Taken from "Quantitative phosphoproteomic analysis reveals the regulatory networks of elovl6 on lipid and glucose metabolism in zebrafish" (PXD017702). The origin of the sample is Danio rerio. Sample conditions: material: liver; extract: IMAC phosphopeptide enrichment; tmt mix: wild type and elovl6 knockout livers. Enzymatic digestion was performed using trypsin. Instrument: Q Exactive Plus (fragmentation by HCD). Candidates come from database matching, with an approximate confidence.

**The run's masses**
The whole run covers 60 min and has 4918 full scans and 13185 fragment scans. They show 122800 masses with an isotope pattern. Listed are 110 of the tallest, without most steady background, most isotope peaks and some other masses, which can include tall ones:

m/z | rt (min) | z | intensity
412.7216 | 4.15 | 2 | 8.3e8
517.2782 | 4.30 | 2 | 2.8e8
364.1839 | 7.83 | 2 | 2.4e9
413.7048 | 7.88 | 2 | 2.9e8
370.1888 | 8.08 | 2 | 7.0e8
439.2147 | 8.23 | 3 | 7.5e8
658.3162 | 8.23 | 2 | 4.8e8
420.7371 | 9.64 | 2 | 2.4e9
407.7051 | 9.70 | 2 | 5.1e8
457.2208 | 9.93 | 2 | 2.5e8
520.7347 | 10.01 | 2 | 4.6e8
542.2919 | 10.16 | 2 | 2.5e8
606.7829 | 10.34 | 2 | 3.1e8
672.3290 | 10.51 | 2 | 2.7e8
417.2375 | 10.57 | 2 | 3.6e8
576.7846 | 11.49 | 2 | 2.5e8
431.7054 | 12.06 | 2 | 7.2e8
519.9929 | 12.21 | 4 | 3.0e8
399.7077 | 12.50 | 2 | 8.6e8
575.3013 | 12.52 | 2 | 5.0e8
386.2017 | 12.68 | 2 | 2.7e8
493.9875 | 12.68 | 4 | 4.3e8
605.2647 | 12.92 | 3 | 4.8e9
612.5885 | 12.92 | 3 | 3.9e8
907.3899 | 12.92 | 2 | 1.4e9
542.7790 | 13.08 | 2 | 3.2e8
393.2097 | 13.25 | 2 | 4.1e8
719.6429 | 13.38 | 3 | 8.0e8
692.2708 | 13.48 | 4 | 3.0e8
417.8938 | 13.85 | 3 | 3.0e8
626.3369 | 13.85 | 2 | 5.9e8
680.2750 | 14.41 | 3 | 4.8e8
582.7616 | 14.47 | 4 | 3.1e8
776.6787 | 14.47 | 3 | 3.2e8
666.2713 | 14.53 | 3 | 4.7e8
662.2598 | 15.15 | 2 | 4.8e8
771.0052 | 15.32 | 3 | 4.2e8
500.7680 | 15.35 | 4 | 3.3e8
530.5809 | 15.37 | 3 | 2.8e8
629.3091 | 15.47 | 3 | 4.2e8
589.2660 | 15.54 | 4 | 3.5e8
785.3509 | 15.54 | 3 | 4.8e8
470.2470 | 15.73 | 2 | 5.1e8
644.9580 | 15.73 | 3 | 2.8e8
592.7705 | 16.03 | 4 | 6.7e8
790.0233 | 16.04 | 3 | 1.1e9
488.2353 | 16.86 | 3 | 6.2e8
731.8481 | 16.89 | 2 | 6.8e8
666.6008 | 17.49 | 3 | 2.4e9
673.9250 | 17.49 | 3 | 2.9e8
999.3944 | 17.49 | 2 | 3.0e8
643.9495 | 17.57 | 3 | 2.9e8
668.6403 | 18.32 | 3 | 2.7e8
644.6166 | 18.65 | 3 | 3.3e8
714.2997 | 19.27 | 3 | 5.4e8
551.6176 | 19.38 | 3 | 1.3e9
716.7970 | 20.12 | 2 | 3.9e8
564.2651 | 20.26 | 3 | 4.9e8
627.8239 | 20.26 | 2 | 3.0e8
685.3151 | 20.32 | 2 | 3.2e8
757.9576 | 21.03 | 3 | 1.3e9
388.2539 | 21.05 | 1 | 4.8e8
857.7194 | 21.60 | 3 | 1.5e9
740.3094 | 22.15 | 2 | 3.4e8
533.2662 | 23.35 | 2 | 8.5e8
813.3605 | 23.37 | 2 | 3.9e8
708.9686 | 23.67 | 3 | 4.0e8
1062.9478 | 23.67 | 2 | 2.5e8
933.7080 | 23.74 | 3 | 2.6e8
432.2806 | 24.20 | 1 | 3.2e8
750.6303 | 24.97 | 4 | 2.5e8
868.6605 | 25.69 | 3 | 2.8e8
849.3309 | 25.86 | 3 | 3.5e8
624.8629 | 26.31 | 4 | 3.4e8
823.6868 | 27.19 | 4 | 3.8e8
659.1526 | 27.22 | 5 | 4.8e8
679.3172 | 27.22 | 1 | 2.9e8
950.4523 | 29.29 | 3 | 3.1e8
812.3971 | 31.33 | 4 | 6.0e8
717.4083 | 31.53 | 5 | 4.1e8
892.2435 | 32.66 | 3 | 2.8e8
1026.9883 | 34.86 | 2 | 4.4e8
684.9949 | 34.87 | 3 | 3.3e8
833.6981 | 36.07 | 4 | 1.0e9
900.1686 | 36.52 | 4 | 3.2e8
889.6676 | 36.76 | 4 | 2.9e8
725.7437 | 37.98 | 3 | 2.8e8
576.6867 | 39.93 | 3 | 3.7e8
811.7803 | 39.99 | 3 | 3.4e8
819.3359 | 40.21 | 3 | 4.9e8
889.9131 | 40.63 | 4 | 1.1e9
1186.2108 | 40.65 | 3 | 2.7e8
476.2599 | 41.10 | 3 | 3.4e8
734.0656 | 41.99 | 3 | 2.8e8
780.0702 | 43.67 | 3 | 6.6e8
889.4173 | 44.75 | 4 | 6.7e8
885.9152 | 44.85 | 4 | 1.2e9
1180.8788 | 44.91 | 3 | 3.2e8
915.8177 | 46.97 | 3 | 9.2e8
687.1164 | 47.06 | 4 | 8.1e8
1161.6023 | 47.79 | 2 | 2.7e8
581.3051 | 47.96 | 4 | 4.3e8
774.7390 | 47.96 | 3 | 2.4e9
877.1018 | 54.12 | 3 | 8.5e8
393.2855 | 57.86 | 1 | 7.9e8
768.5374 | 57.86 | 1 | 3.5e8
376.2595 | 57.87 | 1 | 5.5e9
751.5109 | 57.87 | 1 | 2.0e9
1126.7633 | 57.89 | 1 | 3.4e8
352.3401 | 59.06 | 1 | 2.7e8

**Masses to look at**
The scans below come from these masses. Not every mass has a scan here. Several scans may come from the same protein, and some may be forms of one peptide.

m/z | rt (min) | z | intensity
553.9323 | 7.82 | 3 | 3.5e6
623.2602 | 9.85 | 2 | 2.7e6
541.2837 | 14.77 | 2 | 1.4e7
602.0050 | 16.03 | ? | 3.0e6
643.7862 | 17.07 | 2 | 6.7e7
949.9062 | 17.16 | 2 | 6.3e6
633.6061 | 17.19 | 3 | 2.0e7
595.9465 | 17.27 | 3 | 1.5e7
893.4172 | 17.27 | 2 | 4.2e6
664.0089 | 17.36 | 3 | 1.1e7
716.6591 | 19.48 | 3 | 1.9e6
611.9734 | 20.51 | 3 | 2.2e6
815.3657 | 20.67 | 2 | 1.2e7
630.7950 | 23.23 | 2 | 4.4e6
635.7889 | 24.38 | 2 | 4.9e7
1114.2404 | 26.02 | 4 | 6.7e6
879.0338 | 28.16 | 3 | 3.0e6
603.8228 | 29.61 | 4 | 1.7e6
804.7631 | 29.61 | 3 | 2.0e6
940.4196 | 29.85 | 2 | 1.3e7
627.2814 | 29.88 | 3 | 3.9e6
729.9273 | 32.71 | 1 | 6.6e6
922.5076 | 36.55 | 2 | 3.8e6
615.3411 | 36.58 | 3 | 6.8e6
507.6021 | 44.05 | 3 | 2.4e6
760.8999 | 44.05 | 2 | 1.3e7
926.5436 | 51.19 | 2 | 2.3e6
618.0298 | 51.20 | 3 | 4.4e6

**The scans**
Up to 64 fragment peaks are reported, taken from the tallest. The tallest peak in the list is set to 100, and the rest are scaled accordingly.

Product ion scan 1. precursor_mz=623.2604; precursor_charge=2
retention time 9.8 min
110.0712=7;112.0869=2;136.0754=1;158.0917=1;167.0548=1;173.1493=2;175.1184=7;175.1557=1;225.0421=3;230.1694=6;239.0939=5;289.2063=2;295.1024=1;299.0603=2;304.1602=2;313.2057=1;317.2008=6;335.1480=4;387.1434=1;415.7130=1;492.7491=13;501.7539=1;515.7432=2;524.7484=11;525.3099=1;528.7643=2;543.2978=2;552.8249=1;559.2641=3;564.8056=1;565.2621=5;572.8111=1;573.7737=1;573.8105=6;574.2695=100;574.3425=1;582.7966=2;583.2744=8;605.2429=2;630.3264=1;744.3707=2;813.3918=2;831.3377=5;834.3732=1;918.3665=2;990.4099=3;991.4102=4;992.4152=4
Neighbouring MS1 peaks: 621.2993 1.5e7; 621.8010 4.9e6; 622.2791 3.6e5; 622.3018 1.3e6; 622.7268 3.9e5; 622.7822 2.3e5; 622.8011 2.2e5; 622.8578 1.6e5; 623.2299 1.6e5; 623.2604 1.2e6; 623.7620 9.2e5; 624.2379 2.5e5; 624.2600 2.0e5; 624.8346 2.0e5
Peptide matches: {"[+229.1629]-SPESNS[+79.9663]C[+57.0215]R": "confident"}
Peak assignments: imm. R-NH3 at 112.09, y1-NH3 at 158.09, y1 at 175.12, tag ion at 230.17, a1 at 289.21, b1 at 317.20, y2 at 335.15, b3 at 543.30, precursor-H3PO4 2+ at 574.27, y5-H3PO4 at 605.24, b4 at 630.33, b5 at 744.37, b6-H3PO4 at 813.39, y7-H3PO4 at 831.34

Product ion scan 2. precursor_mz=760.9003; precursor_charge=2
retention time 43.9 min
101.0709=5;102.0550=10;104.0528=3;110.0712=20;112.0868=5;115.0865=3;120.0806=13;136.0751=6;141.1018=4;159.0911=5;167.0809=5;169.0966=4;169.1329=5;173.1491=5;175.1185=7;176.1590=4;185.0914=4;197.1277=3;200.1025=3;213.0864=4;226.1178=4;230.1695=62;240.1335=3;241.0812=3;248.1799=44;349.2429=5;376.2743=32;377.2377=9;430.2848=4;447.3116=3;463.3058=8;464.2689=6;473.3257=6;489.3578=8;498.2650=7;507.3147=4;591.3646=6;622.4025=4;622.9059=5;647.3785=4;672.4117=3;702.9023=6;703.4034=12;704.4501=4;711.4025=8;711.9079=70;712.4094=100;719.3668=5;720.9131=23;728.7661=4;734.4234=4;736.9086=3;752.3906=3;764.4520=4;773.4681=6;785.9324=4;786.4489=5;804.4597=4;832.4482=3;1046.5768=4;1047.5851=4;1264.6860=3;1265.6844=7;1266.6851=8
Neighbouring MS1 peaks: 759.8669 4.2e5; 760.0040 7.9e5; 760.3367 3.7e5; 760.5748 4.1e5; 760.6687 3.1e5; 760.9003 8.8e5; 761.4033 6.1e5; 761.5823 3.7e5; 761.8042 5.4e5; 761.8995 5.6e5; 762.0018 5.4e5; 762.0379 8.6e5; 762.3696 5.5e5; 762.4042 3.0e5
Peptide matches: {"[+229.1629]-FSWS[+79.9663]IQSK[+229.1629]": "confident"}
Peak assignments: imm. Q at 101.07, imm. F at 120.08, imm. W at 159.09, tag ion at 230.17, a1 at 349.24, y1 at 376.27, b1 at 377.24, y2 at 463.31, b2 at 464.27, y3 at 591.36, y4 at 704.45, precursor-H3PO4 2+ at 711.91, precursor-H3PO4 2+ isotope at 712.41, b4-H3PO4 at 719.37, precursor-NH3 2+ at 752.39, y5-H3PO4 at 773.47, b5-H3PO4 at 832.45, y7-H3PO4 at 1046.58, y7-H3PO4 isotope at 1047.59

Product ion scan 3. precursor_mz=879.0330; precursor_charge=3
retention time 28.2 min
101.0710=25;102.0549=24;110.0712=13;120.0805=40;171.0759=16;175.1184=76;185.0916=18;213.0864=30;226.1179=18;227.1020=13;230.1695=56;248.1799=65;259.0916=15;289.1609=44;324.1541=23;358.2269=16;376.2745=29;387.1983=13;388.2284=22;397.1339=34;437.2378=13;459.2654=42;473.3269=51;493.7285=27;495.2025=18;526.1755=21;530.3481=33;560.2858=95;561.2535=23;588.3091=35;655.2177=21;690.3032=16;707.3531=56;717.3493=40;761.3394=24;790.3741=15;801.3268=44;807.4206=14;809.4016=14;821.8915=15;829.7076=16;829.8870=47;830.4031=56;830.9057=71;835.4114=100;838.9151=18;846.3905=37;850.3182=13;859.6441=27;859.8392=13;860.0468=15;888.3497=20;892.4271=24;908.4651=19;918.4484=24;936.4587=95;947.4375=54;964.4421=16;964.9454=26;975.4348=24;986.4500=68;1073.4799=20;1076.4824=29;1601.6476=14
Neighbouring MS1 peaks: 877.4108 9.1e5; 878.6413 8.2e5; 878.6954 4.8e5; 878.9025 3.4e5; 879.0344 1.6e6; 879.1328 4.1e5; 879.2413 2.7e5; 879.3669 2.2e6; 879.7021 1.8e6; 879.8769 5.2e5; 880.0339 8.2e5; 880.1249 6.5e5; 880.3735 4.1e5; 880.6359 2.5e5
Peptide matches: {"[+229.1629]-QSDFQTPDS[+79.9663]DEETEEEAVNR": "confident"}
Peak assignments: imm. Q at 101.07, imm. E at 102.05, imm. F at 120.08, y1 at 175.12, int PD-CO at 185.09, int PD at 213.09, tag ion at 230.17, int EE at 259.09, y2 at 289.16, b1 at 358.23, y3 at 388.23, y4 at 459.27, b3 at 560.29, y5 at 588.31, b4 at 707.35, y6 at 717.35, y14-H3PO4 2+ at 801.33, a5 at 807.42, b5 at 835.41, y7 at 846.39, y14 2+ at 850.32, a6 at 908.47, b6-H2O at 918.45, b6 at 936.46, y8 at 947.44, y9 at 1076.48, y14-H3PO4 at 1601.65

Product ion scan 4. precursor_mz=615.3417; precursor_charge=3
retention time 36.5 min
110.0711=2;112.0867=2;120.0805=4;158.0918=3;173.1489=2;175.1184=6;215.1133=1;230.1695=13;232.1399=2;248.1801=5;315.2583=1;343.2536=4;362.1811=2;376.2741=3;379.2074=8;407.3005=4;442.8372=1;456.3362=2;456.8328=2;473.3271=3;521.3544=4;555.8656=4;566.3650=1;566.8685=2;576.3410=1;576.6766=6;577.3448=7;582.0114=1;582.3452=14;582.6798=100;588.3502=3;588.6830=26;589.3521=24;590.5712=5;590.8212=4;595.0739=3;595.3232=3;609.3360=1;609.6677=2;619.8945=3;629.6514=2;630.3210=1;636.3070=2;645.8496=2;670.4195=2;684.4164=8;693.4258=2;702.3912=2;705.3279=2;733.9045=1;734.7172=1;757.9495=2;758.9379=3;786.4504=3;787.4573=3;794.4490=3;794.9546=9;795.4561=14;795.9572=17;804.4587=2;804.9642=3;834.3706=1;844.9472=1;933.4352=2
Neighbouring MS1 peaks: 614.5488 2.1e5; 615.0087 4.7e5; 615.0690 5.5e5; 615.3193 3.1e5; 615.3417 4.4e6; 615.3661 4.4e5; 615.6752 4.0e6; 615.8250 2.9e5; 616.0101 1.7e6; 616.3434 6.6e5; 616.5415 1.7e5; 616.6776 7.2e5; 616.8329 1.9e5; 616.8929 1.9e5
Peptide matches: {"[+229.1629]-LIK[+229.1629]VES[+79.9663]QEFGR": "confident"}
Peak assignments: imm. R-NH3 at 112.09, imm. F at 120.08, y1-NH3 at 158.09, y1 at 175.12, y2-NH3 at 215.11, tag ion at 230.17, y2 at 232.14, a1 at 315.26, b1 at 343.25, y3-NH3 at 362.18, y3 at 379.21, b3 2+ at 407.30, b2 at 456.34, b4 2+ at 456.83, b5 2+ at 521.35, b6-H3PO4 2+ at 555.87, precursor-H3PO4 3+ at 582.68, precursor-H2O 3+ at 609.34, precursor-NH3 3+ at 609.67, b7-H3PO4 2+ at 619.89, y5 at 636.31, y9-H3PO4 2+ at 645.85, b8-H3PO4 2+ at 684.42, y10-H3PO4 2+ at 702.39, y6-H3PO4 at 705.33, b9-H3PO4 2+ at 757.95, y7-H3PO4 at 834.37, y8-H3PO4 at 933.44

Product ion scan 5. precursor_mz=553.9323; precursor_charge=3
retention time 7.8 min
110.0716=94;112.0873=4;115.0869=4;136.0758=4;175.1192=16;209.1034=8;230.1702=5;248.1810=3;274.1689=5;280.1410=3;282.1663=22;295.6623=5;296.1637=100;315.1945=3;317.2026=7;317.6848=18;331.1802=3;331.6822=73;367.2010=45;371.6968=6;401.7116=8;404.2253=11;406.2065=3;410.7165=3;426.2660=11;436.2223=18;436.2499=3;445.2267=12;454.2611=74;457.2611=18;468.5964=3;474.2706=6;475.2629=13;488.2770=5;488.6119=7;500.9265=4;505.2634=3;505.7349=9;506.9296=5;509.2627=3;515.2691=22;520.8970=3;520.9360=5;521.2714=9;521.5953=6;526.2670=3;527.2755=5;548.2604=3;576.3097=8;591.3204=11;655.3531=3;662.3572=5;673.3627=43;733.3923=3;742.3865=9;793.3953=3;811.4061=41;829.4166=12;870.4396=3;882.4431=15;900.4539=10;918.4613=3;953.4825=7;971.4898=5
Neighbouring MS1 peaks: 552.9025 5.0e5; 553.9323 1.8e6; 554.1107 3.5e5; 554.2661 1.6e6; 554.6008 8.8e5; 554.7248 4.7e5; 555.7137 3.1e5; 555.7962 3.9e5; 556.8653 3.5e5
Peptide matches: {"[+229.1629]-SHHAASS[+79.9663]PTAGATR": "confident"}
Peak assignments: imm. H at 110.07, imm. R-NH3 at 112.09, y1 at 175.12, int HA at 209.10, tag ion at 230.17, int HAA at 280.14, b3 2+ at 296.16, b1 at 317.20, b4 2+ at 331.68, b5 2+ at 367.20, y8-H3PO4 2+ at 371.70, b6-H2O 2+ at 401.71, y4 at 404.23, b6 2+ at 410.72, a2 at 426.27, b2-H2O at 436.25, b7-H3PO4 2+ at 445.23, b2 at 454.26, y5 at 475.26, precursor-H3PO4 3+ at 521.27, precursor-NH3 3+ at 548.26, y6 at 576.31, b3 at 591.32, y7-H2O at 655.35, b4 at 662.36, y7 at 673.36, b5 at 733.39, y8-H3PO4 at 742.39, y9-H3PO4 at 829.42, y10-H3PO4 at 900.45, y11-H3PO4 at 971.49

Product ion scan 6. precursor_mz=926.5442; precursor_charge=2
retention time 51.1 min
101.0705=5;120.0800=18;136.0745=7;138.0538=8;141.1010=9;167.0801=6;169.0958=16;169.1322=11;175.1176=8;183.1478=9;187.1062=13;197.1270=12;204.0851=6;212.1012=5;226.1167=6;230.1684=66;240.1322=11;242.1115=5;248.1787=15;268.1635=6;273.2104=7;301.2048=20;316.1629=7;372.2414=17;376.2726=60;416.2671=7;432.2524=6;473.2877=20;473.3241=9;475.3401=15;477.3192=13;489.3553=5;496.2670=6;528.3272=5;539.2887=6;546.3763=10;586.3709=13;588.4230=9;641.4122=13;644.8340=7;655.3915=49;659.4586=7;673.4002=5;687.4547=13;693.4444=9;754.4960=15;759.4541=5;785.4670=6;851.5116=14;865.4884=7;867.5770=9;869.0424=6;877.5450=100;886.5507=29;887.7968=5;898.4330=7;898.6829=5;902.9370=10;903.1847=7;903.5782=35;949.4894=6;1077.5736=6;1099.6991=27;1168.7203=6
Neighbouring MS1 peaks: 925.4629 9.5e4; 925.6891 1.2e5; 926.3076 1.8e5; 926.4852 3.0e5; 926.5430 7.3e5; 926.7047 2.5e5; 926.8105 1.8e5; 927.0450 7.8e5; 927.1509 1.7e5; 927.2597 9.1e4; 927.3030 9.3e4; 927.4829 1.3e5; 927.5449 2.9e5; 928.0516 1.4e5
Peptide matches: {"[+229.1629]-AATLS[+79.9663]PVPFALVK[+229.1629]": "confident"}
Peak assignments: imm. F at 120.08, int PV-CO at 169.13, int PV at 197.13, tag ion at 230.17, a1 at 273.21, b1 at 301.20, int PFA at 316.16, b2 at 372.24, y1 at 376.27, b3 at 473.29, y2 at 475.34, b4 at 586.37, y3 at 588.42, b5-H3PO4 at 655.39, y4 at 659.46, b7-H3PO4 at 851.51, precursor-H3PO4 2+ at 877.55, y6-NH3 at 886.55, y6 at 903.58, b7 at 949.49, y8 at 1099.70, y9-H3PO4 at 1168.72

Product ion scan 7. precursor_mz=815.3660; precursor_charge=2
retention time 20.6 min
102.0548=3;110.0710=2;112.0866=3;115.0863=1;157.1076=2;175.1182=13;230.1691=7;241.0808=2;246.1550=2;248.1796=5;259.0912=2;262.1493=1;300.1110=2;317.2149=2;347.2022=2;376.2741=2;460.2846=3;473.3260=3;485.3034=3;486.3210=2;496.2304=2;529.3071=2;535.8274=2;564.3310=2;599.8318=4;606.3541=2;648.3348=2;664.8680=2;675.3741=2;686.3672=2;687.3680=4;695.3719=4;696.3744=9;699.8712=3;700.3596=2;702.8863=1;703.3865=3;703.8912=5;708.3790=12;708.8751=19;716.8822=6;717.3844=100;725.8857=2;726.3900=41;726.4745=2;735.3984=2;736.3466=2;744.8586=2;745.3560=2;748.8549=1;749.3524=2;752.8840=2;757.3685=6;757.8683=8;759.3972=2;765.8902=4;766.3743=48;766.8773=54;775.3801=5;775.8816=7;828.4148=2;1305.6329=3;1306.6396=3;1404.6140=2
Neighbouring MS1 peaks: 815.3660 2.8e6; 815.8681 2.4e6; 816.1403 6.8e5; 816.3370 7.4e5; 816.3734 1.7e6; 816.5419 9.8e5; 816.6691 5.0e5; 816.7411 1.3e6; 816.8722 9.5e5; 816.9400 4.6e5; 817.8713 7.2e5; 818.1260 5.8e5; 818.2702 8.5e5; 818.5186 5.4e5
Peptide matches: {"[+229.1629]-GYRS[+79.9663]TES[+79.9663]LTAR": "probable", "[+229.1629]-GYRS[+79.9663]T[+79.9663]ESLTAR": "unlikely"}
Same sequence; the site is what is uncertain.
Peak assignments (best match): imm. E at 102.05, imm. R-NH3 at 112.09, y1-H2O at 157.11, y1 at 175.12, tag ion at 230.17, y2 at 246.16, y3 at 347.20, y4 at 460.28, y5-H3PO4 at 529.31, b3 at 606.35, b4-H3PO4 at 675.37, y7-H3PO4 at 759.40, precursor-H3PO4 2+ at 766.37, precursor-H3PO4 2+ isotope at 766.88

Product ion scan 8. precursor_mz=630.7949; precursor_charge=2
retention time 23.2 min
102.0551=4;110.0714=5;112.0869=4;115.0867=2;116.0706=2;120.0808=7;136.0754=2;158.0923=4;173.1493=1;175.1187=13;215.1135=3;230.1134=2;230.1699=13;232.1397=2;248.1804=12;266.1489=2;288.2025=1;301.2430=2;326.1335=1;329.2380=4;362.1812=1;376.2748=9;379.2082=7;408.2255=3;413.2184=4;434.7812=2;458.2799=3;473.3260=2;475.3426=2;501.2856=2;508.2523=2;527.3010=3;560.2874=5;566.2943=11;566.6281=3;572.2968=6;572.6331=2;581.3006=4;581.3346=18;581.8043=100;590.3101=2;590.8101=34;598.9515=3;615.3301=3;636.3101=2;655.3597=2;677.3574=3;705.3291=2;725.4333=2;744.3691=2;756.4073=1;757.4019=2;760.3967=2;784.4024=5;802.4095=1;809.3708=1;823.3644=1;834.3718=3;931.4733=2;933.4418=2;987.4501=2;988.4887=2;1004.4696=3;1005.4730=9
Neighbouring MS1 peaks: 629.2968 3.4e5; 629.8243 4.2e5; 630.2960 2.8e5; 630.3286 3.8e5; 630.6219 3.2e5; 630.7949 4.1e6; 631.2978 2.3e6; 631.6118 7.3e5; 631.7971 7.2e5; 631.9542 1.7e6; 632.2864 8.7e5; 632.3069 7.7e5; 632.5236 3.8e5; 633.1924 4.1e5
Relative to scan 4, the neutral mass is about 583.43 Da lighter. Shared peaks include scan 4's y1, y2, y3 and y5.
Peptide matches: {"[+229.1629]-VES[+79.9663]QEFGR": "confident"}
Peak assignments: imm. E at 102.06, imm. R-NH3 at 112.09, imm. F at 120.08, y1-NH3 at 158.09, y1 at 175.12, y2-NH3 at 215.11, tag ion at 230.17, y2 at 232.14, a1 at 301.24, b1 at 329.24, y3-NH3 at 362.18, y3 at 379.21, b2 at 458.28, y4 at 508.25, b3-H3PO4 at 527.30, precursor-H3PO4 2+ at 581.80, y5 at 636.31, b4-H3PO4 at 655.36, y6-H3PO4 at 705.33, b5-H3PO4 at 784.40, y7-H3PO4 at 834.37, b6-H3PO4 at 931.47, b7-H3PO4 at 988.49

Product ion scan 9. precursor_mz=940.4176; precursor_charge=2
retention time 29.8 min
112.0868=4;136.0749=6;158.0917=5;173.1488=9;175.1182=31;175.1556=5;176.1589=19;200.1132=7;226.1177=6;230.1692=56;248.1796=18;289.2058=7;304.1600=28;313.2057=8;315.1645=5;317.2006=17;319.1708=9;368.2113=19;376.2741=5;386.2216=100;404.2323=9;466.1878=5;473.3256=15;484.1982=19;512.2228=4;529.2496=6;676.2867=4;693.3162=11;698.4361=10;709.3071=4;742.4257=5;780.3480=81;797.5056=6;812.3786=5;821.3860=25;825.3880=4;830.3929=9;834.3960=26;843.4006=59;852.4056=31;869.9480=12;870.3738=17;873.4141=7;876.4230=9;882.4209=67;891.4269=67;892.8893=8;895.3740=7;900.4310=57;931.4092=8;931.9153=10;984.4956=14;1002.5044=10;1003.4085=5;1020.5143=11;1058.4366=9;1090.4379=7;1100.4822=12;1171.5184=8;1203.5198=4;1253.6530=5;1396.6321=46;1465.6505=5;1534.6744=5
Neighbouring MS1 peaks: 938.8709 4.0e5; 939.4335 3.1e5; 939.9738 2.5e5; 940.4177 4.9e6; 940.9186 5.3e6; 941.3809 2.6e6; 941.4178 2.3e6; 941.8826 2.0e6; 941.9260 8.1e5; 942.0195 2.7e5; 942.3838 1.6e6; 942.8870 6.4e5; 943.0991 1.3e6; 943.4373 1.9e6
Peptide matches: {"[+229.1629]-SS[+79.9663]PQLYDSPYEER": "confident"}
Peak assignments: imm. R-NH3 at 112.09, imm. Y at 136.07, y1-NH3 at 158.09, y1 at 175.12, int PQ at 226.12, tag ion at 230.17, a1 at 289.21, y2 at 304.16, b1 at 317.20, b2-H3PO4 at 386.22, b2-H2O at 466.19, b2 at 484.20, y5-NH3 at 676.29, y5 at 693.32, b4 at 709.31, y6 at 780.35, precursor-H3PO4 2+ at 891.43, y7 at 895.37, precursor-H2O 2+ at 931.41, precursor-H2O 2+ isotope at 931.92, b7-H3PO4 at 1002.50, y8 at 1058.44, b7 at 1100.48, y9 at 1171.52, y11 at 1396.63, y12-H3PO4 at 1465.65

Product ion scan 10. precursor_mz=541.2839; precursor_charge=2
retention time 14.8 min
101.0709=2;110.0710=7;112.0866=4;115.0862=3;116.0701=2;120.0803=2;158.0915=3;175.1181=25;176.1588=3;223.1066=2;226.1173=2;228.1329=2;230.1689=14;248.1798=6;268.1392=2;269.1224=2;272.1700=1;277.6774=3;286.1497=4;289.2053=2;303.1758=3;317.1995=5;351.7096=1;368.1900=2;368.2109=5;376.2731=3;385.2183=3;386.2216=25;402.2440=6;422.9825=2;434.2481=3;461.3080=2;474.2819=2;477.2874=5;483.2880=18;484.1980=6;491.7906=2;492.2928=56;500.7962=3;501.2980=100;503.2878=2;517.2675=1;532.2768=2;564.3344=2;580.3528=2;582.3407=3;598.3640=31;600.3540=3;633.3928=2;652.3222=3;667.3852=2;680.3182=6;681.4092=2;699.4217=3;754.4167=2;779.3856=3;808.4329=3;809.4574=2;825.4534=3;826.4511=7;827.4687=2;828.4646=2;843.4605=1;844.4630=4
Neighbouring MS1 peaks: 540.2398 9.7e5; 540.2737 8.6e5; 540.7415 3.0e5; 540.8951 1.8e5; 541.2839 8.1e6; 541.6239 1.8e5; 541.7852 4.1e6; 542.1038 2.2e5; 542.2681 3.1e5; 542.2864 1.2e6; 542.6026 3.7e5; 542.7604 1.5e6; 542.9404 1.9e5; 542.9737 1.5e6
Peptide matches: {"[+229.1629]-SS[+79.9663]PVVQR": "confident"}
Peak assignments: imm. Q at 101.07, imm. R-NH3 at 112.09, y1-NH3 at 158.09, y1 at 175.12, int VQ at 228.13, tag ion at 230.17, y2-NH3 at 286.15, a1 at 289.21, y2 at 303.18, b1 at 317.20, y3-NH3 at 385.22, b2-H3PO4 at 386.22, y3 at 402.24, b2 at 484.20, precursor-H3PO4 2+ at 492.29, precursor-H2O 2+ at 532.28, b4-H3PO4 at 582.34, y5 at 598.36, a4 at 652.32, y6-H3PO4 at 667.39, b4 at 680.32, b5-H3PO4 at 681.41, b5 at 779.39

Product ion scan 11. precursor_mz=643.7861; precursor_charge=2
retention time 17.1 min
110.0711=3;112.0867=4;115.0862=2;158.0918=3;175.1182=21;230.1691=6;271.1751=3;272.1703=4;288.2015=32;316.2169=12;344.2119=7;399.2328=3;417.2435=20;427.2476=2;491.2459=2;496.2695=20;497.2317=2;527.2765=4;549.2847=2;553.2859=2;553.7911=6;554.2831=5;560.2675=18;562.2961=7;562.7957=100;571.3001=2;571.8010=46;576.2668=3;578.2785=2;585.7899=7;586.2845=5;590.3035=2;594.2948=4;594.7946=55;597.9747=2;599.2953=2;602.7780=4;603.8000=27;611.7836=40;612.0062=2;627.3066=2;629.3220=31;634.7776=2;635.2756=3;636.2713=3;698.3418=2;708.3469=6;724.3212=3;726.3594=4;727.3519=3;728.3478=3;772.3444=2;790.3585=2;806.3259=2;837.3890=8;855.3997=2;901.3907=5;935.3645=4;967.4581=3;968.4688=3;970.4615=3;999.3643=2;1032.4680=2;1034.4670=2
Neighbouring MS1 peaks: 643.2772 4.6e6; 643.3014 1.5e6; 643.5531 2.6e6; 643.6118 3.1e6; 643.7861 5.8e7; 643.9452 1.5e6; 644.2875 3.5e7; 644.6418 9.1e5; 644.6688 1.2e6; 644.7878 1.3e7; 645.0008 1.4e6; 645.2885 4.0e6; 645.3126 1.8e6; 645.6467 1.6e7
Peptide matches: {"[+229.1629]-NM[+15.9949]S[+79.9663]PDEIR": "confident"}
Peak assignments: imm. R-NH3 at 112.09, y1-NH3 at 158.09, y1 at 175.12, tag ion at 230.17, y2-NH3 at 271.18, y2 at 288.20, a1 at 316.22, b1 at 344.21, y3-H2O at 399.23, y3 at 417.24, b2-CH4SO at 427.25, b2 at 491.25, b3-H3PO4 at 560.27, precursor-H3PO4 2+ at 594.79, precursor-CH4SO 2+ at 611.78, y5 at 629.32, precursor-H2O 2+ at 634.78, precursor-NH3 2+ at 635.28, y6-H3PO4 at 698.34, b5-H3PO4 at 772.34, b5-CH4SO at 806.33, b6-H3PO4 at 901.39, b6-CH4SO at 935.36, b6 at 999.36

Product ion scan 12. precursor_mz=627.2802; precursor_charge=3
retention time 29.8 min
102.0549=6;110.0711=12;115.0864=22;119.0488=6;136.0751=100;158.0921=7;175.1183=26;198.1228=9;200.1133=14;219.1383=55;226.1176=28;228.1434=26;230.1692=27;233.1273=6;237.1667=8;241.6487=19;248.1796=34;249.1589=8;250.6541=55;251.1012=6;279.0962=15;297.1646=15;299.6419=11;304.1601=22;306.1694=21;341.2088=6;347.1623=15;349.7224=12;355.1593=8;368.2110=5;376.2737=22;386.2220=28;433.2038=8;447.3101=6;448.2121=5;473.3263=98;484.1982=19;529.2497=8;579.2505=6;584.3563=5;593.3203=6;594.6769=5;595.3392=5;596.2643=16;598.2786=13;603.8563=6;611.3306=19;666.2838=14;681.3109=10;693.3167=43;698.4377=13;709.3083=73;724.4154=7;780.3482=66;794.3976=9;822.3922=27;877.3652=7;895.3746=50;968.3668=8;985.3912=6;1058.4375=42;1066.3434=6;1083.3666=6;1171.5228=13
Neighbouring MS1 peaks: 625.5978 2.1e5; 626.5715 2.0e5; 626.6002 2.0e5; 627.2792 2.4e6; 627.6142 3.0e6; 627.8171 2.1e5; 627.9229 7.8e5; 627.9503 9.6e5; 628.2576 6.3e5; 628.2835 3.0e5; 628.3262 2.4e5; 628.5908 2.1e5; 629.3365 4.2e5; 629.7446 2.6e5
Same neutral mass as scan 9, at another charge and at about the same time. The peaks in common include scan 9's b4, y1, y2, y5, y6, y7, y8 and y9.
Peptide matches: {"[+229.1629]-SS[+79.9663]PQLYDSPYEER": "probable", "[+229.1629]-S[+79.9663]SPQLYDSPYEER": "unlikely"}
Same sequence; the site is what is uncertain.
Peak assignments (best match): imm. E at 102.05, imm. Y at 136.08, y1-NH3 at 158.09, y1 at 175.12, int PQ-CO at 198.12, int PQ at 226.12, tag ion at 230.17, int YD-CO at 251.10, int YD at 279.10, y2 at 304.16, y5 2+ at 347.16, b2-H3PO4 at 386.22, y3 at 433.20, b2 at 484.20, y4 at 596.26, b4-H3PO4 at 611.33, a4 at 681.31, y5 at 693.32, b4 at 709.31, b5-H3PO4 at 724.42, y6 at 780.35, a5 at 794.40, b5 at 822.39, y7-H2O at 877.37, y7 at 895.37, y8 at 1058.44, y9 at 1171.52

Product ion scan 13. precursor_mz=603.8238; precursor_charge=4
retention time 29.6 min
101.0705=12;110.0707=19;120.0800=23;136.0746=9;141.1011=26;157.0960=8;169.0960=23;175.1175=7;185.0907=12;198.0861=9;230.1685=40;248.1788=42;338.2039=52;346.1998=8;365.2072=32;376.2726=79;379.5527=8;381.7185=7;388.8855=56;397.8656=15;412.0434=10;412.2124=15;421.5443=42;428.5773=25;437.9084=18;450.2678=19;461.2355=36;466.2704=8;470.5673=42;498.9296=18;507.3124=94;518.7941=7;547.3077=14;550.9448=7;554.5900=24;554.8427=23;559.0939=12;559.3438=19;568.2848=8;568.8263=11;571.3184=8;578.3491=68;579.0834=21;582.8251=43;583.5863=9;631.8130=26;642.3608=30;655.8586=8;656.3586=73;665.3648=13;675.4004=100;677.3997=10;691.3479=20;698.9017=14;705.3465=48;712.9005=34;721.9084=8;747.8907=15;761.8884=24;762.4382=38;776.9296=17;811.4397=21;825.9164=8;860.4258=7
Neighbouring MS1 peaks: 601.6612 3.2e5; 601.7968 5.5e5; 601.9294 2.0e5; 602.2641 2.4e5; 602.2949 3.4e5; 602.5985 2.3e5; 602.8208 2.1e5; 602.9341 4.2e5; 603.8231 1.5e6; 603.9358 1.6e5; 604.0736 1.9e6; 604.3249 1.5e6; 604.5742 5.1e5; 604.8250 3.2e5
Peptide matches: {"[+229.1629]-QK[+229.1629]S[+79.9663]DHGAFIQSPAMK[+229.1629]": "confident"}
Peak assignments: imm. Q at 101.07, imm. H at 110.07, imm. F at 120.08, int PA-CO at 141.10, int SP-CO at 157.10, int PA at 169.10, int SP at 185.09, tag ion at 230.17, y4 2+ at 338.20, y1 at 376.27, y5 2+ at 381.72, b6 3+ at 397.87, b7 3+ at 421.54, b4-H3PO4 2+ at 450.27, b8 3+ at 470.57, y2 at 507.31, b5-H3PO4 2+ at 518.79, b6-H3PO4 2+ at 547.31, b10 3+ at 550.94, y3 at 578.35, b7-H3PO4 2+ at 582.83, b7 2+ at 631.81, b8-H3PO4 2+ at 656.36, y4 at 675.40, b8 2+ at 705.35, b9-H3PO4 2+ at 712.90, b9 2+ at 761.89, y5 at 762.44, b10-H3PO4 2+ at 776.93, b10 2+ at 825.92, b11-H2O 2+ at 860.43

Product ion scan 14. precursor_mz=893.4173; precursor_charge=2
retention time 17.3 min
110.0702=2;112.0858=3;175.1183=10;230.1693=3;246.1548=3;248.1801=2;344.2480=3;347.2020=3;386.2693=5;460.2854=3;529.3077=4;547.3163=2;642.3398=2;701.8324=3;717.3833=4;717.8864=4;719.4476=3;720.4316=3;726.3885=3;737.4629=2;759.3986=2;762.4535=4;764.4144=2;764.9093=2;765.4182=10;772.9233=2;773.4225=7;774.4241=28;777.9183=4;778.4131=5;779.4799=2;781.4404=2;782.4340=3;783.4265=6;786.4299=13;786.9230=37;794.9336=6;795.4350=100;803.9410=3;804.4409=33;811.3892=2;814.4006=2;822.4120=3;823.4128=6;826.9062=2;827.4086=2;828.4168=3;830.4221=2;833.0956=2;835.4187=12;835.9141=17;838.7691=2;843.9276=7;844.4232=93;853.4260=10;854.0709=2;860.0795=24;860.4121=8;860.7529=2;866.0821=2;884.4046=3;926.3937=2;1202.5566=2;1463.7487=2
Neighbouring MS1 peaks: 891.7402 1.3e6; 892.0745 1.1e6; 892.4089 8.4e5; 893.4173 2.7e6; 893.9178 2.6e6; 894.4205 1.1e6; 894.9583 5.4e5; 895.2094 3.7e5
Against scan 7, the neutral mass is about 156.10 Da heavier. The peaks in common include that scan's y1, y2, y3 and y4. Moved by the same mass: scan 7's b3 to 762.45 (b4 here).
Peptide matches: {"[+229.1629]-RGYRS[+79.9663]TES[+79.9663]LTAR": "possible", "[+229.1629]-RGYRS[+79.9663]T[+79.9663]ESLTAR": "possible"}
Same sequence; the site is what is uncertain.
Peak assignments (best match): imm. R-NH3 at 112.09, y1 at 175.12, tag ion at 230.17, y2 at 246.15, y3 at 347.20, b1 at 386.27, y4 at 460.29, y5-H3PO4 at 529.31, y7-H3PO4 at 759.40, b4 at 762.45, precursor-H3PO4 2+ at 844.42, precursor-H2O 2+ at 884.40, y8-H3PO4 at 926.39

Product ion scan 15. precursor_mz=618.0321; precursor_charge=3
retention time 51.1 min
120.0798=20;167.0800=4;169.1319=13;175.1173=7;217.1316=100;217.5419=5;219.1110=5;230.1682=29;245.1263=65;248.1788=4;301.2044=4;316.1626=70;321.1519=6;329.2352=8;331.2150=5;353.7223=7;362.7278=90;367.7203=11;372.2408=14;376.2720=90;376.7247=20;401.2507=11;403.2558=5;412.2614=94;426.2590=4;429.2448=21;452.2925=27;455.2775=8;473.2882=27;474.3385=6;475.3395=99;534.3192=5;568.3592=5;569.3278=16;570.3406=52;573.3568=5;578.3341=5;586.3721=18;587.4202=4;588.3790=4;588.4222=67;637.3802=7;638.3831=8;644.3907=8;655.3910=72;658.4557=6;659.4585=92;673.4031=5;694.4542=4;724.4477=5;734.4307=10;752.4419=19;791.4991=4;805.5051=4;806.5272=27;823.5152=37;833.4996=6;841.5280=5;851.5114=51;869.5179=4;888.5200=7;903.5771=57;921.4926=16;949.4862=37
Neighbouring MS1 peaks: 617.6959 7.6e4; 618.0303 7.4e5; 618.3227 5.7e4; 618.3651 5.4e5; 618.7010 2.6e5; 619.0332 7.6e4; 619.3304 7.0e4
Same neutral mass as scan 6, in a different charge state and at about the same time. Shared peaks include scan 6's b3, b4, b7, y1, y2, y3, y4 and y6.
Peptide matches: {"[+229.1629]-AATLS[+79.9663]PVPFALVK[+229.1629]": "confident"}
Peak assignments: imm. F at 120.08, int PF-CO at 217.13, int FA at 219.11, tag ion at 230.17, int PF at 245.13, b1 at 301.20, int PFA at 316.16, b2 at 372.24, y1 at 376.27, int PFAL at 429.24, y6 2+ at 452.29, b3-H2O at 455.28, b3 at 473.29, y2 at 475.34, b4-H2O at 568.36, b4 at 586.37, y3 at 588.42, b5-H3PO4 at 655.39, y4 at 659.46, b6-H3PO4 at 752.44, y5 at 806.53, b7-H3PO4 at 851.51, y6 at 903.58, a7 at 921.49, b7 at 949.49

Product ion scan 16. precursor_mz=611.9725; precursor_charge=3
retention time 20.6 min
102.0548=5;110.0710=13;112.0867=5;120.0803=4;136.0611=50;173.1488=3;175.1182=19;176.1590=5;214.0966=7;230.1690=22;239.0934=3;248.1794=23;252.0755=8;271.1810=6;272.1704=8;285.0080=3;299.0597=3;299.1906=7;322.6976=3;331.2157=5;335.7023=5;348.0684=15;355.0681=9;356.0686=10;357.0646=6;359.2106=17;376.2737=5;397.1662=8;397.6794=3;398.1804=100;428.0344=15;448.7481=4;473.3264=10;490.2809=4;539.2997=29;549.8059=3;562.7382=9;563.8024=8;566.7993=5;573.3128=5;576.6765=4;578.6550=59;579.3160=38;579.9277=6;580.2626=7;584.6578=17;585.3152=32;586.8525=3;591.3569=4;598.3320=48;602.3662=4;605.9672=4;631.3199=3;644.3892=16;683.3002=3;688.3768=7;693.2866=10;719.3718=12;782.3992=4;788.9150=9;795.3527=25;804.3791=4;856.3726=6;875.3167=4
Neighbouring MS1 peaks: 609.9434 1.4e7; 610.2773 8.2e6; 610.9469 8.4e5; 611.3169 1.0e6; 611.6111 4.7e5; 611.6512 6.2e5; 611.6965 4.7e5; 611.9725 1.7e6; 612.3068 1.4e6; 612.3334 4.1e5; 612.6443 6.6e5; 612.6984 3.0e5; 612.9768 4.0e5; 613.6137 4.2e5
Peptide matches: {"[+229.1629]-S[+79.9663]PGVGGSSPEEPIRR": "possible"}
Peak assignments: imm. E at 102.05, imm. R-NH3 at 112.09, y1 at 175.12, tag ion at 230.17, y4 2+ at 271.18, y2 at 331.22, y5 2+ at 335.70, b1 at 397.17, y7 2+ at 448.75, precursor-H3PO4 3+ at 579.32, precursor-H2O 3+ at 605.97, y14 2+ at 719.37

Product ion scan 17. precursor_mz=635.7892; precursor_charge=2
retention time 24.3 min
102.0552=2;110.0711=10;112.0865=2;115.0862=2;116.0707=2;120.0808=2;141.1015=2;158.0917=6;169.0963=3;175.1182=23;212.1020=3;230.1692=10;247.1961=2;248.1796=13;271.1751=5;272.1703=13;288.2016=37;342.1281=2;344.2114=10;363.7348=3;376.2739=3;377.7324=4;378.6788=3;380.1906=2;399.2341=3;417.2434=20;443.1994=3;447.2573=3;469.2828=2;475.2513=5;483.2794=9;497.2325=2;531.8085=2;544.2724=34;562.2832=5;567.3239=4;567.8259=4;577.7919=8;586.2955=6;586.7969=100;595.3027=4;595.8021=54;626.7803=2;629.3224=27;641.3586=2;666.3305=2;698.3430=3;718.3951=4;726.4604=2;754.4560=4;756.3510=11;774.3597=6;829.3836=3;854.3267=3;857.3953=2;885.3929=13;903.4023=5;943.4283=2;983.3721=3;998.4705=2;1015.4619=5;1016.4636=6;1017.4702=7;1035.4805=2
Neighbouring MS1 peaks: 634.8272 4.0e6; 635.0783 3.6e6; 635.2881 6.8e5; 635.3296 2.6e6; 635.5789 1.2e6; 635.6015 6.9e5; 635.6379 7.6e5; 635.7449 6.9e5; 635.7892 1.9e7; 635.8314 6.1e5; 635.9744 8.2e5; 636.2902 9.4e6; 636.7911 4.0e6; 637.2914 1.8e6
Compared with scan 11, this peptide measures about 15.99 Da lighter. Recurring here: scan 11's b1, y1, y2, y3 and y5. Moved by the same mass: that scan's b2 to 475.25, b6 to 983.37.
Peptide matches: {"[+229.1629]-NMS[+79.9663]PDEIR": "confident"}
Peak assignments: imm. E at 102.06, imm. R-NH3 at 112.09, y1-NH3 at 158.09, y1 at 175.12, tag ion at 230.17, y2-NH3 at 271.18, y2 at 288.20, int PDE at 342.13, b1 at 344.21, y3-H2O at 399.23, y3 at 417.24, a2 at 447.26, b2 at 475.25, b3-H3PO4 at 544.27, precursor-H3PO4 2+ at 586.80, precursor-H2O 2+ at 626.78, y5 at 629.32, y6-H3PO4 at 698.34, b5-H3PO4 at 756.35, y7-H3PO4 at 829.38, b5 at 854.33, b6-H3PO4 at 885.39, b6 at 983.37, b7-H3PO4 at 998.47

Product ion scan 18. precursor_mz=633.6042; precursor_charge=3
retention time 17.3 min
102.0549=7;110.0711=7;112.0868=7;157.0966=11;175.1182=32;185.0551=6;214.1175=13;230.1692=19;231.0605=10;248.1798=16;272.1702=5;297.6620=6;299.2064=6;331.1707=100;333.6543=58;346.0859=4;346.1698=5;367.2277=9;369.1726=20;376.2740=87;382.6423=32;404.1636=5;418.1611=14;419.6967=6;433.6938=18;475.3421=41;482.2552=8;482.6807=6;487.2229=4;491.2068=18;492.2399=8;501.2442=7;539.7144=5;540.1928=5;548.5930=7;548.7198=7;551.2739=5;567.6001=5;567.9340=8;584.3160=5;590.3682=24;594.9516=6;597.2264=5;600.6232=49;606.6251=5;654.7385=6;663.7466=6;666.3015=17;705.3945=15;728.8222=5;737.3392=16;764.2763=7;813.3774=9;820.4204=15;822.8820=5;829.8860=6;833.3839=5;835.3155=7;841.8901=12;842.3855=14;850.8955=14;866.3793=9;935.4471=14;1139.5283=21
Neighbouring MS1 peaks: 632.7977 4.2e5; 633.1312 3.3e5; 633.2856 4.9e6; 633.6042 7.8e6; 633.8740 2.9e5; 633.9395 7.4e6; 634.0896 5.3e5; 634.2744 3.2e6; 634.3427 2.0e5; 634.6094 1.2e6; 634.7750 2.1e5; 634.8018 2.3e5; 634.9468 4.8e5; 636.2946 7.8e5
Peptide matches: {"[+229.1629]-HDS[+79.9663]DAEDDDDVK[+229.1629]": "confident"}
Peak assignments: imm. E at 102.05, imm. H at 110.07, tag ion at 230.17, int DD at 231.06, b4-H3PO4 2+ at 333.65, int DDD at 346.09, b1 at 367.23, b5-H3PO4 2+ at 369.17, y1 at 376.27, b4 2+ at 382.64, b5 2+ at 418.16, b6-H3PO4 2+ at 433.69, y2 at 475.34, b2 at 482.26, b6 2+ at 482.68, b7-H3PO4 2+ at 491.21, b7 2+ at 540.19, b8-H3PO4 2+ at 548.72, b3-H3PO4 at 551.27, y3 at 590.37, b10-H3PO4 2+ at 663.75, b4-H3PO4 at 666.30, y4 at 705.39, b5-H3PO4 at 737.34, b4 at 764.28, y5 at 820.42, b5 at 835.32, b6-H3PO4 at 866.38, y6 at 935.45

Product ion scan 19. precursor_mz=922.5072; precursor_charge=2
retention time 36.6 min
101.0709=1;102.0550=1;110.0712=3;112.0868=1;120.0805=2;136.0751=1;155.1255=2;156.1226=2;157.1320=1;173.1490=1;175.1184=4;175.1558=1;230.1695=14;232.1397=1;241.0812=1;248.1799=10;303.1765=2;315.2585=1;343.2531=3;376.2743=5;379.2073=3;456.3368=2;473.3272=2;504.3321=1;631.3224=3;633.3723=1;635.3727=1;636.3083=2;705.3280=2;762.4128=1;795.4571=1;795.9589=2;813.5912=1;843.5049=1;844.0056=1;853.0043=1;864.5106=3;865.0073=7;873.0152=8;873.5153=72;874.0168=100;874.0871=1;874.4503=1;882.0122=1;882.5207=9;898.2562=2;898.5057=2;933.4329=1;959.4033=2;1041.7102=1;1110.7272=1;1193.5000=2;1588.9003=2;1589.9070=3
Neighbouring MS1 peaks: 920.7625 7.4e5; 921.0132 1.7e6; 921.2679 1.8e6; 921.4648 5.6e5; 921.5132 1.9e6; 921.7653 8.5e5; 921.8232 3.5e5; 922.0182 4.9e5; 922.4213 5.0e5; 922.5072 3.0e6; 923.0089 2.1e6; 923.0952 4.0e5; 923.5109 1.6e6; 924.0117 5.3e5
The same neutral mass as scan 4, in a different charge state and at about the same time. The peaks in common include scan 4's b1, b2, y1, y2, y3 and y5.
Peptide matches: {"[+229.1629]-LIK[+229.1629]VES[+79.9663]QEFGR": "confident"}
Peak assignments: imm. Q at 101.07, imm. E at 102.06, imm. R-NH3 at 112.09, imm. F at 120.08, y1 at 175.12, tag ion at 230.17, y2 at 232.14, a1 at 315.26, b1 at 343.25, y3 at 379.21, b2 at 456.34, y5 at 636.31, y6-H3PO4 at 705.33, b3 at 813.59, precursor-H3PO4 2+ at 873.52, precursor-H3PO4 2+ isotope at 874.02, y8-H3PO4 at 933.43, b5 at 1041.71, b6-H3PO4 at 1110.73

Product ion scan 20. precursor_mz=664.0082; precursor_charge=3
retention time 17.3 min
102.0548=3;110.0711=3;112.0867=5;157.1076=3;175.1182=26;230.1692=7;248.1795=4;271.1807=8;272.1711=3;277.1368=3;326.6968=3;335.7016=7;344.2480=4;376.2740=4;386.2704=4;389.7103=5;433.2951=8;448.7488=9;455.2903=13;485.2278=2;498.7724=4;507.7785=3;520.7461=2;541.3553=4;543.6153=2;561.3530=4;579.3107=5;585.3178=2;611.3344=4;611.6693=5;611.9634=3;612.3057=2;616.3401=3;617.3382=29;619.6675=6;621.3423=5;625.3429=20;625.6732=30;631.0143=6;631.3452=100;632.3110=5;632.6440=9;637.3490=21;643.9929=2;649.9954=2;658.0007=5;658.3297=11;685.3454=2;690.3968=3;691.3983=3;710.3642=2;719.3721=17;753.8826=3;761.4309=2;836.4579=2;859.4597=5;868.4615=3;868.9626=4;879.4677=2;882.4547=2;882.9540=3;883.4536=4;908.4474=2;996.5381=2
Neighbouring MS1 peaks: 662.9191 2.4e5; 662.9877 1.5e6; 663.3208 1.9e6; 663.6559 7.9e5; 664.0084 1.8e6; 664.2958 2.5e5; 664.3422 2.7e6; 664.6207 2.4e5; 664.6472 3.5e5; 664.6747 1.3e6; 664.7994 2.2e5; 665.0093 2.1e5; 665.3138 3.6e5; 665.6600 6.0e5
Peptide matches: {"[+229.1629]-RS[+79.9663]PGVGGSSPEEPIRR": "likely", "[+229.1629]-RSPGVGGSS[+79.9663]PEEPIRR": "unlikely"}
Same sequence; the site is what is uncertain.
Peak assignments (best match): imm. E at 102.05, imm. R-NH3 at 112.09, y1-H2O at 157.11, y1 at 175.12, tag ion at 230.17, y4 2+ at 271.18, b2 2+ at 277.14, y5-H2O 2+ at 326.70, y5 2+ at 335.70, b1 at 386.27, y7 2+ at 448.75, b2-H3PO4 at 455.29, b9-H3PO4 2+ at 498.77, y4 at 541.36, precursor-H3PO4 3+ at 631.35, b3-H2O at 632.31, precursor-H2O 3+ at 658.00, precursor-NH3 3+ at 658.33, y14-H2O 2+ at 710.36, y14 2+ at 719.37, y15-H3PO4 2+ at 753.88, b15-H3PO4 2+ at 859.46, y7-NH3 at 879.47, b15 2+ at 908.45, b9-H3PO4 at 996.54

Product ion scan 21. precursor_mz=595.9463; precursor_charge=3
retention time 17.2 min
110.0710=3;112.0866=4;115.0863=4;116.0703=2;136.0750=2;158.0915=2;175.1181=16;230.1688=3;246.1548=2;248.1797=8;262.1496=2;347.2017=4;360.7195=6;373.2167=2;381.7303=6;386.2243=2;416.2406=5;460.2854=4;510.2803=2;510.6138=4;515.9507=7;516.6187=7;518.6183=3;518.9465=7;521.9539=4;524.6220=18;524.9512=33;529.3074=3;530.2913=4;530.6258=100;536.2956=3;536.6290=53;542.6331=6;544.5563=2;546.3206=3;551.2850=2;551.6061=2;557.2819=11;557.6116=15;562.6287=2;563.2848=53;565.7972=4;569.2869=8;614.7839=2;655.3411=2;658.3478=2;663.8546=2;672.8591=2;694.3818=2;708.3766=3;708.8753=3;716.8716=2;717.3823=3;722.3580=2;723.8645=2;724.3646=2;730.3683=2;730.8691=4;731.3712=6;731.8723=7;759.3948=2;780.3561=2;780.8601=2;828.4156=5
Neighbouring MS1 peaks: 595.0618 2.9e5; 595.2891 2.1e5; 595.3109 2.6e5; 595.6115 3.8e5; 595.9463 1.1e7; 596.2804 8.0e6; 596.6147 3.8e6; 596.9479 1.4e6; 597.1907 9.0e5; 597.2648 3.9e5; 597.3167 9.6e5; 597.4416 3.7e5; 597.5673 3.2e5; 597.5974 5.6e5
Against scan 7, this peptide measures about 156.10 Da heavier. Shared peaks include that scan's y1, y2, y3 and y4.
Peptide matches: {"[+229.1629]-RGYRS[+79.9663]TES[+79.9663]LTAR": "likely", "[+229.1629]-RGYRS[+79.9663]T[+79.9663]ESLTAR": "unlikely"}
Same sequence; the site is what is uncertain.
Peak assignments (best match): imm. R-NH3 at 112.09, imm. Y at 136.08, y1-NH3 at 158.09, y1 at 175.12, tag ion at 230.17, y2 at 246.15, y3 at 347.20, b4-NH3 2+ at 373.22, b4 2+ at 381.73, b5-H3PO4 2+ at 416.24, y4 at 460.29, y5-H3PO4 at 529.31, precursor-H3PO4 3+ at 563.28, b8-H3PO4 2+ at 614.78, y6-H3PO4 at 658.35, y7-H3PO4 at 759.39

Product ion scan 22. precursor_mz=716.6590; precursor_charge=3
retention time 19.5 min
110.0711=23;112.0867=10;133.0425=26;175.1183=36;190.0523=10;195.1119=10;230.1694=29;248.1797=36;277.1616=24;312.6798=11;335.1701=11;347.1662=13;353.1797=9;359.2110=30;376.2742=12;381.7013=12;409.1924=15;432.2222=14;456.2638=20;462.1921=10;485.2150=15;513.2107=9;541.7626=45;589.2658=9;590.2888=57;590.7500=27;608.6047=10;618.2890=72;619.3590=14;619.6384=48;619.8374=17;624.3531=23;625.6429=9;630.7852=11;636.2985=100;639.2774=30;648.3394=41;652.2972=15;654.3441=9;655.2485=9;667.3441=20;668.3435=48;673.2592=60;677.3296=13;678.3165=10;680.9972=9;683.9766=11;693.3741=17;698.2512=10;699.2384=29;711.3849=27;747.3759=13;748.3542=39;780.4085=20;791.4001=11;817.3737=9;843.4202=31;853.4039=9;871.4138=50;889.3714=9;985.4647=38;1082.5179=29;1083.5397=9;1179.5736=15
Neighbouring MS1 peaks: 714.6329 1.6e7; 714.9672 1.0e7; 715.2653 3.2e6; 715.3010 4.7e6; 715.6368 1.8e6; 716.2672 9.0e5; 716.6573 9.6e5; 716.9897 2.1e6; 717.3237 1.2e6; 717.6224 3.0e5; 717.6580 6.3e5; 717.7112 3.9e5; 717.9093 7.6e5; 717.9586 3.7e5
Peptide matches: {"[+229.1629]-EPPASC[+57.0215]PPPAS[+79.9663]PTSNSSR": "confident"}
Peak assignments: imm. R-NH3 at 112.09, imm. C(cam) at 133.04, y1 at 175.12, tag ion at 230.17, int PPAS at 353.18, b1 at 359.21, y8-H3PO4 2+ at 409.19, b2 at 456.26, int PPASC[+57.0215] at 513.21, y11-H3PO4 2+ at 541.76, y12-H3PO4 2+ at 590.29, y11 2+ at 590.75, b4 at 624.35, y12 2+ at 639.28, b5-H2O at 693.37, b5 at 711.38, y7 at 748.35, y8-H3PO4 at 817.37, a6 at 843.42, b6-H2O at 853.40, b6 at 871.41, y10-H3PO4 at 985.46, y11-H3PO4 at 1082.52, y12-H3PO4 at 1179.57

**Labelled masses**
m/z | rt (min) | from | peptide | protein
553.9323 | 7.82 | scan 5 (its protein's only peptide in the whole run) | [+229.1629]-SHHAASS[+79.9663]PTAGATR | mapre2 (rests on one peptide)
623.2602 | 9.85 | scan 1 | [+229.1629]-SPESNS[+79.9663]C[+57.0215]R | peak1
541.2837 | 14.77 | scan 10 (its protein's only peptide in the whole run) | [+229.1629]-SS[+79.9663]PVVQR | rab44 (rests on one peptide)
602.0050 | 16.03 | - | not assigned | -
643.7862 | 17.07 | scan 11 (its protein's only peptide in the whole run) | [+229.1629]-NM[+15.9949]S[+79.9663]PDEIR | sap30bp (rests on one peptide)
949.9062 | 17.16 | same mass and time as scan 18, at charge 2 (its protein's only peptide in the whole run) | [+229.1629]-HDS[+79.9663]DAEDDDDVK[+229.1629] | pnn (rests on one peptide)
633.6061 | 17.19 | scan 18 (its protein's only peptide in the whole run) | [+229.1629]-HDS[+79.9663]DAEDDDDVK[+229.1629] | pnn (rests on one peptide)
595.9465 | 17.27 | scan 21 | [+229.1629]-RGYRS[+79.9663]TES[+79.9663]LTAR (site uncertain) | peak1
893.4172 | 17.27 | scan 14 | [+229.1629]-RGYRS[+79.9663]TES[+79.9663]LTAR (site uncertain) | peak1
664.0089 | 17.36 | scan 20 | [+229.1629]-RS[+79.9663]PGVGGSSPEEPIRR (site uncertain) | Si:ch1073-224n8.1 (A0A0R4IX00)
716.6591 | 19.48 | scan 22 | [+229.1629]-EPPASC[+57.0215]PPPAS[+79.9663]PTSNSSR | peak1
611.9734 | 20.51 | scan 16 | [+229.1629]-S[+79.9663]PGVGGSSPEEPIRR (only a guess) | Si:ch1073-224n8.1 (A0A0R4IX00), if the peptide is right
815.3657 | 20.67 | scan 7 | [+229.1629]-GYRS[+79.9663]TES[+79.9663]LTAR (site uncertain) | peak1
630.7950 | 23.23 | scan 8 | [+229.1629]-VES[+79.9663]QEFGR | shda
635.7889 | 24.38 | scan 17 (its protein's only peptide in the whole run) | [+229.1629]-NMS[+79.9663]PDEIR | sap30bp (rests on one peptide)
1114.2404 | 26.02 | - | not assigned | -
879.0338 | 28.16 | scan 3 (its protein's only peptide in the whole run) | [+229.1629]-QSDFQTPDS[+79.9663]DEETEEEAVNR | zfyve19 (rests on one peptide)
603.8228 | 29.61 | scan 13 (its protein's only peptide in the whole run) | [+229.1629]-QK[+229.1629]S[+79.9663]DHGAFIQSPAMK[+229.1629] | dcaf1 (rests on one peptide)
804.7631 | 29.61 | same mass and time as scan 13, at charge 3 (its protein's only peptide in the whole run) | [+229.1629]-QK[+229.1629]S[+79.9663]DHGAFIQSPAMK[+229.1629] | dcaf1 (rests on one peptide)
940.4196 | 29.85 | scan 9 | [+229.1629]-SS[+79.9663]PQLYDSPYEER | shda
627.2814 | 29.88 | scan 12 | [+229.1629]-SS[+79.9663]PQLYDSPYEER (site uncertain) | shda
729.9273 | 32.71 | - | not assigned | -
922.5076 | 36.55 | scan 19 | [+229.1629]-LIK[+229.1629]VES[+79.9663]QEFGR | shda
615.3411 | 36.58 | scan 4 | [+229.1629]-LIK[+229.1629]VES[+79.9663]QEFGR | shda
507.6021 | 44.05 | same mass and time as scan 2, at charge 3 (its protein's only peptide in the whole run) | [+229.1629]-FSWS[+79.9663]IQSK[+229.1629] | phka1a (rests on one peptide)
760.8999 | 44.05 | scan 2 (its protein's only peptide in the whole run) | [+229.1629]-FSWS[+79.9663]IQSK[+229.1629] | phka1a (rests on one peptide)
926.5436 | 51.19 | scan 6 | [+229.1629]-AATLS[+79.9663]PVPFALVK[+229.1629] | peak1
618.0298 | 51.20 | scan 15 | [+229.1629]-AATLS[+79.9663]PVPFALVK[+229.1629] | peak1

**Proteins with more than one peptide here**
- Scans 1, 6, 7, 14, 15, 21 and 22: 5 peptides of Inactive tyrosine-protein kinase PEAK1 (peak1, A0ACD6B757). These scans cover residues 275-287, 1054-1071, 1087-1094 and 1235-1246 of its 1725 residues.
- Scans 4, 8, 9, 12 and 19: 3 peptides of Src homology 2 domain containing transforming protein D, a isoform X1 (shda, A0AC58GY38). These scans cover residues 85-95 and 173-185 of its 386 residues.